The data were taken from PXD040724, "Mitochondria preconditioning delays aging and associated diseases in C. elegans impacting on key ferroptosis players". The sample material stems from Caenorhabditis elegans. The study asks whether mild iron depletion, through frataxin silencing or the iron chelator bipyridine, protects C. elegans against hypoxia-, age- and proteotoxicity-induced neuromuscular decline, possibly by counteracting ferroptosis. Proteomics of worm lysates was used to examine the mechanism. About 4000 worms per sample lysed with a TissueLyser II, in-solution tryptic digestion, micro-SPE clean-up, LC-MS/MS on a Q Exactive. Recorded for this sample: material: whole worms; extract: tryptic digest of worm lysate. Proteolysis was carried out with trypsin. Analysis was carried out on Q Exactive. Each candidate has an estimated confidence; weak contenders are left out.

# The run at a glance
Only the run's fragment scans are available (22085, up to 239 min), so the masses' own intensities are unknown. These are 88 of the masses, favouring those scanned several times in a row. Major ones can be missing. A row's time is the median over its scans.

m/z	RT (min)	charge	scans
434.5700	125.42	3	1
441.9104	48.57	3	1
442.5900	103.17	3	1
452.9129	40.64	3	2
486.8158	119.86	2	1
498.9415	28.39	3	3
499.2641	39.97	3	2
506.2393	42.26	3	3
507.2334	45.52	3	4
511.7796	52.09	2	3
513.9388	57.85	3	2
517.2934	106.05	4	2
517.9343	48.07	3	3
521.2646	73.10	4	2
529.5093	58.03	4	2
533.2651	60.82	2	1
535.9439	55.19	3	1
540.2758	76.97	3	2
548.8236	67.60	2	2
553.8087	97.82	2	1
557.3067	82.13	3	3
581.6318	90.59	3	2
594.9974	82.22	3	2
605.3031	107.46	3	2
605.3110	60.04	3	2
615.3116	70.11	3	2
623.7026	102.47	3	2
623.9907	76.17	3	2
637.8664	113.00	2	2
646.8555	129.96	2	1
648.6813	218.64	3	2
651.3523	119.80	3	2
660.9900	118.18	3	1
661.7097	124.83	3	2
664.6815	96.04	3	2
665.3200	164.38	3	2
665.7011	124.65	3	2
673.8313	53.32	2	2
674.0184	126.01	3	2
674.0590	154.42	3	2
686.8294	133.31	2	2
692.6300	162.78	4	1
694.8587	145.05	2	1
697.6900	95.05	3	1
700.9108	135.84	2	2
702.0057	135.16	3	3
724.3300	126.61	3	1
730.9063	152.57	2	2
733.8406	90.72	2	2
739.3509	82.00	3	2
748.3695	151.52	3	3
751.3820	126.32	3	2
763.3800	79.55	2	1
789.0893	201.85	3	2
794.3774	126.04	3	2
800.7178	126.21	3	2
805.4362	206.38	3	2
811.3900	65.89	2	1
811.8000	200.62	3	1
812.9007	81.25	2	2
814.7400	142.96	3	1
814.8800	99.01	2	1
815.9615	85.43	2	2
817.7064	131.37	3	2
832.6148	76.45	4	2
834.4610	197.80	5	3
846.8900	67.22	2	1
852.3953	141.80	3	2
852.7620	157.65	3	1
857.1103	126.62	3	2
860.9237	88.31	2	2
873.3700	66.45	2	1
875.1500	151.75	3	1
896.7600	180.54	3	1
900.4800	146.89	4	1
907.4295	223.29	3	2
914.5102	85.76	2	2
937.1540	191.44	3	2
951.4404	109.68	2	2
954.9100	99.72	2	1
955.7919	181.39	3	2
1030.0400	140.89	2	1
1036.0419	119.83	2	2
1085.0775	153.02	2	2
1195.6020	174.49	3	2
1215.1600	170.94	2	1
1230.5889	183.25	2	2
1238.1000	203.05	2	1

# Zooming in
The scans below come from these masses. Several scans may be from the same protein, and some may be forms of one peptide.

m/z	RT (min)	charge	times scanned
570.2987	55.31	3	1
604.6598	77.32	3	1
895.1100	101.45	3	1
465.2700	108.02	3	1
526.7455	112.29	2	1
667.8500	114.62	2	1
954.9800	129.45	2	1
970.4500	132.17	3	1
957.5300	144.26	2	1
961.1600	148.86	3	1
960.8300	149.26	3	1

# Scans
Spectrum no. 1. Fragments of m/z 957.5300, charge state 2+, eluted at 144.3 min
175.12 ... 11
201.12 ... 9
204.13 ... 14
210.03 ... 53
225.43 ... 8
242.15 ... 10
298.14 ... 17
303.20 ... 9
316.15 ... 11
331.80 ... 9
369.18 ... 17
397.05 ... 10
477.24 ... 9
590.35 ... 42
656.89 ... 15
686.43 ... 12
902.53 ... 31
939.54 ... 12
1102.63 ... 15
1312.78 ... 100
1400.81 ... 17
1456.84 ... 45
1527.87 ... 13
Peptide candidates: {"ESVAAGSPLSIVNVSSIVGK": "90%"}
Protein: (3R)-3-hydroxyacyl-CoA dehydrogenase (dhs-11, A0A163UT65)
Assigned peaks: [(201.12, "internal-LS"), (204.13, "y2+"), (242.15, "internal-VAA"), (298.14, "b3-H2O+"), (303.20, "y3+"), (316.15, "b3+"), (369.18, "b4-H2O+"), (590.35, "y6+"), (656.89, "y13++"), (902.53, "y9+"), (1102.63, "y11+"), (1312.78, "y13+"), (1456.84, "y15+"), (1527.87, "y16+")]

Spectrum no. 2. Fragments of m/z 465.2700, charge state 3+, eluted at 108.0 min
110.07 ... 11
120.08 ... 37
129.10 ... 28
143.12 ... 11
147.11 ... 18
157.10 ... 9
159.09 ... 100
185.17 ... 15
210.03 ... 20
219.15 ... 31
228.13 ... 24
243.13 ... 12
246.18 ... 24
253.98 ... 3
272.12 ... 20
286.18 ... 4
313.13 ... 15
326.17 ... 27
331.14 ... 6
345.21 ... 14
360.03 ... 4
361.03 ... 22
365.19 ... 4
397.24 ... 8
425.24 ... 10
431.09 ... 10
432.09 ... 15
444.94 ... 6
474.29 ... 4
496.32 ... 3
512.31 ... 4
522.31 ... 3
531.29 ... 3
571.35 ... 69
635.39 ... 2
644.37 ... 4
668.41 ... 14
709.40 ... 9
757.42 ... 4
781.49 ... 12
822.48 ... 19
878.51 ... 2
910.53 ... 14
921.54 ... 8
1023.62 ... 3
Peptide candidates: {"VGDVLEITAHVLK": "90%"}
Protein: Putative esterase F42H10.6 (F42H10.6, P34419)
Assigned peaks: [(110.07, "immonium H"), (129.10, "a2+"), (147.11, "y1+"), (157.10, "b2+"), (272.12, "b3+"), (286.18, "internal-ITA"), (496.32, "y4+"), (512.31, "y9++"), (668.41, "y6+"), (781.49, "y7+"), (910.53, "y8+"), (1023.62, "y9+")]

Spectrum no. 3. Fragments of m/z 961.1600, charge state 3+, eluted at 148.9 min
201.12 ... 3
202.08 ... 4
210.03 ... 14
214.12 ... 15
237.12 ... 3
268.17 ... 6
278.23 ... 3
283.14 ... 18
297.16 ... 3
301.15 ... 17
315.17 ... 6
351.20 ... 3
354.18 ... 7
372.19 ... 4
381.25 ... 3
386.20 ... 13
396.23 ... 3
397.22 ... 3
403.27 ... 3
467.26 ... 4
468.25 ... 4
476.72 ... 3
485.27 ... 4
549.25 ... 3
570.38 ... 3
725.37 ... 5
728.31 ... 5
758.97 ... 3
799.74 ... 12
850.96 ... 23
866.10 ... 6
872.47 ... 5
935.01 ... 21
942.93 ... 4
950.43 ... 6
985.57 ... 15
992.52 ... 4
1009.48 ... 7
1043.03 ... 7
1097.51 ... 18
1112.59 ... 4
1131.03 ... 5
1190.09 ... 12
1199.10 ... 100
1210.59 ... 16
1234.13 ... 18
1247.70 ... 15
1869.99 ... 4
Peptide candidates: {"VNSIAPGIIQTDFSQVLFSDESEKQK at M+1": "55%", "VNSIAPGIIQ[+0.9840]TDFSQVLFSDESEKQK": "15%", "VNSIAPGIIQTDFSQ[+0.9840]VLFSDESEKQK": "15%"}
Protein: DeHydrogenases, Short chain (dhs-13, O16619)
Assigned peaks, taking the likeliest candidate: [(214.12, "b2+"), (268.17, "internal-PGI"), (283.14, "b3-H2O+"), (297.16, "internal-NSI-H2O"), (301.15, "b3+"), (315.17, "internal-NSI"), (381.25, "internal-PGII"), (386.20, "internal-EKQ"), (396.23, "b4-H2O+"), (403.27, "y3+"), (467.26, "b5-H2O+"), (485.27, "b5+"), (950.43, "y8+"), (1097.51, "y9+"), (1190.09, "y21-NH3++"), (1210.59, "y10+"), (1234.13, "y22++")]

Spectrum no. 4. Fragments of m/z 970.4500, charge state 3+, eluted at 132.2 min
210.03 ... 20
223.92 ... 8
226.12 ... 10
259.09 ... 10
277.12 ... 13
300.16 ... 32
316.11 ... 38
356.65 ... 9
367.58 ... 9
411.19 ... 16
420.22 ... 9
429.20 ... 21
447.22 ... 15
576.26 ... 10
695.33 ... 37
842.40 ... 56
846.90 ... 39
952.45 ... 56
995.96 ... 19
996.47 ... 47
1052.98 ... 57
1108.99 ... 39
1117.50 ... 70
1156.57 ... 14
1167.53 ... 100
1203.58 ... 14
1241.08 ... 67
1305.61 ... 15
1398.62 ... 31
Peptide candidates: {"LGEEFVENSPDDRTYNSLFTFENGK at M+1": "85%"}
Protein: Fatty acid-binding protein homolog 7 (lbp-7, O02323)
Assigned peaks: [(259.09, "internal-EE"), (277.12, "internal-EF"), (300.16, "b3+"), (316.11, "internal-GEE"), (411.19, "b4-H2O+"), (429.20, "b4+"), (447.22, "y4+"), (576.26, "b5+"), (695.33, "y6+"), (842.40, "y7+"), (952.45, "y16++"), (995.96, "y17++"), (996.47, "y17++ isotope"), (1052.98, "y18++"), (1108.99, "y19-NH3++"), (1117.50, "y19++"), (1156.57, "y10+")]

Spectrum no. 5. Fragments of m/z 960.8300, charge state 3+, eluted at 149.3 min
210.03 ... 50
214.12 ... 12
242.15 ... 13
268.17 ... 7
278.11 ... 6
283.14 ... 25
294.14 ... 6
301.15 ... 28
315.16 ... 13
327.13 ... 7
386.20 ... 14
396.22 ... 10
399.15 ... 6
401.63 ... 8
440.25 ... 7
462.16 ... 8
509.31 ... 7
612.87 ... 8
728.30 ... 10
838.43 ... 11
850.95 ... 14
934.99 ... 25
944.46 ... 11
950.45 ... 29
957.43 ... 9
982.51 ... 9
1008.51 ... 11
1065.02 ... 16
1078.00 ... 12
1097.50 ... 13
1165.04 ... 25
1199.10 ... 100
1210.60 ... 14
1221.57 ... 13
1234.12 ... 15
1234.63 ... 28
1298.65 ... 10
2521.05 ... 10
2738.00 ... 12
Peptide candidates: {"VNSIAPGIIQTDFSQVLFSDESEKQK": "90%"}
Protein: DeHydrogenases, Short chain (dhs-13, O16619)
Assigned peaks: [(214.12, "b2+"), (268.17, "internal-PGI"), (283.14, "b3-H2O+"), (301.15, "b3+"), (315.16, "internal-NSI"), (386.20, "internal-EKQ"), (396.22, "b4-H2O+"), (509.31, "internal-PGIIQ"), (944.46, "y16++"), (950.45, "y8+"), (1065.02, "y18++"), (1097.50, "y9+"), (1210.60, "y10+"), (1234.12, "y22++"), (1234.63, "y22++ isotope")]

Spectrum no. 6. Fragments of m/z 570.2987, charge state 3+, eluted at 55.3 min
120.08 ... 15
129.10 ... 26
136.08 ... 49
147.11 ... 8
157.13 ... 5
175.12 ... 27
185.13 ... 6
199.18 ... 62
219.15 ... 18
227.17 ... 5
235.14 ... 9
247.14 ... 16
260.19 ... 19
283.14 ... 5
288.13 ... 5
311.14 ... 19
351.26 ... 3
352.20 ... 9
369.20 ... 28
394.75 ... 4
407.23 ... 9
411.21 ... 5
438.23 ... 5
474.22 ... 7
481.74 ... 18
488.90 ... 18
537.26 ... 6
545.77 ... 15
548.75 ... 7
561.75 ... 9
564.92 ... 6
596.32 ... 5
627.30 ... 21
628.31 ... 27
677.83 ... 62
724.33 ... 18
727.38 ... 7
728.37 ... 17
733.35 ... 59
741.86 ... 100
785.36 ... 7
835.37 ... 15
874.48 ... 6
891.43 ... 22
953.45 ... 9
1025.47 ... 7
Peptide candidates: {"LIQTYQSGDVIC[+57.0215]RR": "99%"}
Protein: Fatty acid-binding protein homolog 7 (lbp-7, O02323)
Assigned peaks: [(136.08, "immonium Y"), (175.12, "y1+"), (199.18, "a2+"), (227.17, "b2+"), (352.20, "y5++"), (438.23, "y7++"), (474.22, "y3-NH3+"), (481.74, "y8++"), (537.26, "y9-NH3++"), (545.77, "y9++"), (627.30, "y10++"), (677.83, "y11++"), (733.35, "y12-NH3++"), (741.86, "y12++"), (891.43, "b8+")]

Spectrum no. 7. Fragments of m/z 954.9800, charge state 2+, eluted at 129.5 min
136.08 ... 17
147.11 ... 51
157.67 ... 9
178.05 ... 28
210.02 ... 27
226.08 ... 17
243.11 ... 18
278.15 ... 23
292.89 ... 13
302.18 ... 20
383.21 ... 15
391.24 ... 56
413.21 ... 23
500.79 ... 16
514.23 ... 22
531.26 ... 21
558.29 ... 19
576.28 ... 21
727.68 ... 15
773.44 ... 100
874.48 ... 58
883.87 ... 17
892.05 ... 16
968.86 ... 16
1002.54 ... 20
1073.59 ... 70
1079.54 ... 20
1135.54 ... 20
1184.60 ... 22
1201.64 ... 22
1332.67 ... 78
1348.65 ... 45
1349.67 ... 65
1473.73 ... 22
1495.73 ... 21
Peptide candidates: unassigned

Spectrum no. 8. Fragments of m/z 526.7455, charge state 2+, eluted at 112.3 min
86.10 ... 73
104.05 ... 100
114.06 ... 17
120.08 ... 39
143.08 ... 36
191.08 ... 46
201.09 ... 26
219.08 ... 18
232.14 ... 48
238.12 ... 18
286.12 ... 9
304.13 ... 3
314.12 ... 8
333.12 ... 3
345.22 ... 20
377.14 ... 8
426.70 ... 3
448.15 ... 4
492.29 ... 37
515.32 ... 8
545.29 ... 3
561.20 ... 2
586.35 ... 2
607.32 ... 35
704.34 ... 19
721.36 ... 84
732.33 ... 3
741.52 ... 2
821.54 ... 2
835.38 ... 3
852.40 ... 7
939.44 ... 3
Peptide candidates: {"[+42.0106]-ASMNDFIGR": "99%"}
Protein: Fatty acid-binding protein homolog 7 (lbp-7, O02323)
Assigned peaks: [(86.10, "immonium L/I"), (104.05, "immonium M"), (114.06, "b1+"), (120.08, "immonium F"), (191.08, "internal-SM-CO"), (201.09, "b2+"), (219.08, "internal-SM"), (232.14, "y2+"), (304.13, "a3+"), (314.12, "b3-H2O+"), (333.12, "internal-SMN"), (345.22, "y3+"), (377.14, "internal-NDF"), (426.70, "y7++"), (448.15, "internal-SMND"), (492.29, "y4+"), (561.20, "b5+"), (607.32, "y5+"), (704.34, "y6-NH3+"), (721.36, "y6+"), (835.38, "y7-NH3+"), (852.40, "y7+"), (939.44, "y8+")]

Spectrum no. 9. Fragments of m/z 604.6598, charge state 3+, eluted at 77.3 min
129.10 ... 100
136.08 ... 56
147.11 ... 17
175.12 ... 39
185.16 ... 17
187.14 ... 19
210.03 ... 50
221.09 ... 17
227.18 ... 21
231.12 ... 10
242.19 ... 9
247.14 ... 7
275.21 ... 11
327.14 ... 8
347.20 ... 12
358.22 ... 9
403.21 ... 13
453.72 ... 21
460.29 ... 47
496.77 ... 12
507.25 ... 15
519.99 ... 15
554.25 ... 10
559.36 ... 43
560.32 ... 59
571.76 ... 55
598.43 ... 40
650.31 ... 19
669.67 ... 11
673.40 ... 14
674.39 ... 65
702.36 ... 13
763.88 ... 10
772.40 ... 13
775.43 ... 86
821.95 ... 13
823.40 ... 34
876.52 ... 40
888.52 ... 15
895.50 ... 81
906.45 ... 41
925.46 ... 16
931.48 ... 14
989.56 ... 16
Peptide candidates: {"GTLHGGQTATLTDVITAR": "90%"}
Protein: Putative esterase F42H10.6 (F42H10.6, P34419)
Assigned peaks: [(175.12, "y1+"), (347.20, "y3+"), (403.21, "b9-H2O++"), (453.72, "b10-H2O++"), (460.29, "y4+"), (559.36, "y5+"), (674.39, "y6+"), (775.43, "y7+"), (823.40, "b9+"), (888.52, "y8+"), (906.45, "b10-H2O+"), (989.56, "y9+")]

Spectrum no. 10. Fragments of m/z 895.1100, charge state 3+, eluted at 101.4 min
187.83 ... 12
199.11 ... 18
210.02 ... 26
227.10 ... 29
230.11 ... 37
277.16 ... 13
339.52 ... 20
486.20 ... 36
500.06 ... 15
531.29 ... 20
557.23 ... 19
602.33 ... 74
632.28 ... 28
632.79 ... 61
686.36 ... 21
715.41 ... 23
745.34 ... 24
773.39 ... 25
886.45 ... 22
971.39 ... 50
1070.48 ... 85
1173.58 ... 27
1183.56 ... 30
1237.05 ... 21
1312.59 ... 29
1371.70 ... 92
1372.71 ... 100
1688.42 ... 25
Peptide candidates: {"VGHSESSTDAVIEPTSEELLAEQVR": "90%"}
Protein: Putative esterase F42H10.6 (F42H10.6, P34419)
Assigned peaks: [(199.11, "internal-PT"), (227.10, "internal-EP"), (486.20, "b10++"), (531.29, "y4+"), (602.33, "y5+"), (686.36, "y12++"), (715.41, "y6+"), (971.39, "b10+"), (1070.48, "b11+"), (1183.56, "b12+"), (1312.59, "b13+"), (1371.70, "y12+"), (1372.71, "y12+ isotope")]

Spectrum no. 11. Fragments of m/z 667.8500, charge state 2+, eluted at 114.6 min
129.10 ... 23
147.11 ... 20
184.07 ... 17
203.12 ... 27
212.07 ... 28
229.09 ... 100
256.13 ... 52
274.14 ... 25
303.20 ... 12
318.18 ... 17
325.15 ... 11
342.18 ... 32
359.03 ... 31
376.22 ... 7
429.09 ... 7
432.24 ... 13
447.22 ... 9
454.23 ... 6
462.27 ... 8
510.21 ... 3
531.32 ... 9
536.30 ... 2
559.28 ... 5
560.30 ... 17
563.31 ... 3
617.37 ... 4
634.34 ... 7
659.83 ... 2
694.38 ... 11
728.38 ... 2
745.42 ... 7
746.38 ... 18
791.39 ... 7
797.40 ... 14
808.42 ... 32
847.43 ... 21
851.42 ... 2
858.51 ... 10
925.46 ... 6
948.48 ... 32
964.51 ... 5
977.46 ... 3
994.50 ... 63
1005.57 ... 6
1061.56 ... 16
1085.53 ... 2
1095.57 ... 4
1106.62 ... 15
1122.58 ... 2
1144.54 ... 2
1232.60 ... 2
Peptide candidates: {"SSVLTTWLENGK": "99%"}
Protein: Fatty acid-binding protein homolog 7 (lbp-7, O02323)
Assigned peaks: [(129.10, "y1-H2O+"), (147.11, "y1+"), (256.13, "b3-H2O+"), (274.14, "b3+"), (318.18, "y3+"), (447.22, "y4+"), (560.30, "y5+"), (746.38, "y6+"), (847.43, "y7+"), (948.48, "y8+"), (1061.56, "y9+")]

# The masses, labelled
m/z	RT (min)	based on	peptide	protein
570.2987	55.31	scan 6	LIQTYQSGDVIC[+57.0215]RR	lbp-7
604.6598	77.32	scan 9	GTLHGGQTATLTDVITAR	F42H10.6
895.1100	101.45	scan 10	VGHSESSTDAVIEPTSEELLAEQVR	F42H10.6
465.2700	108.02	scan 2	VGDVLEITAHVLK	F42H10.6
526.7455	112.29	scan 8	[+42.0106]-ASMNDFIGR	lbp-7
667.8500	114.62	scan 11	SSVLTTWLENGK	lbp-7
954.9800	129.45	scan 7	unknown	-
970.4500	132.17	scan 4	LGEEFVENSPDDRTYNSLFTFENGK at M+1	lbp-7
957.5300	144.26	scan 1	ESVAAGSPLSIVNVSSIVGK	dhs-11
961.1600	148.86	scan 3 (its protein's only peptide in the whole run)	VNSIAPGIIQTDFSQVLFSDESEKQK at M+1 (uncertain)	dhs-13 (rests on one peptide)
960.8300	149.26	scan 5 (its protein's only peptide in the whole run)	VNSIAPGIIQTDFSQVLFSDESEKQK	dhs-13 (rests on one peptide)

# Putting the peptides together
- Scans 2, 9 and 10: 3 peptides of Putative esterase F42H10.6 (F42H10.6, P34419). These scans cover residues 2-26, 69-86 and 112-124 of its 169 residues.
- Scans 4, 6, 8 and 11: 4 peptides of Fatty acid-binding protein homolog 7 (lbp-7, O02323). These scans cover residues 2-10, 69-93 and 107-132 of its 137 residues.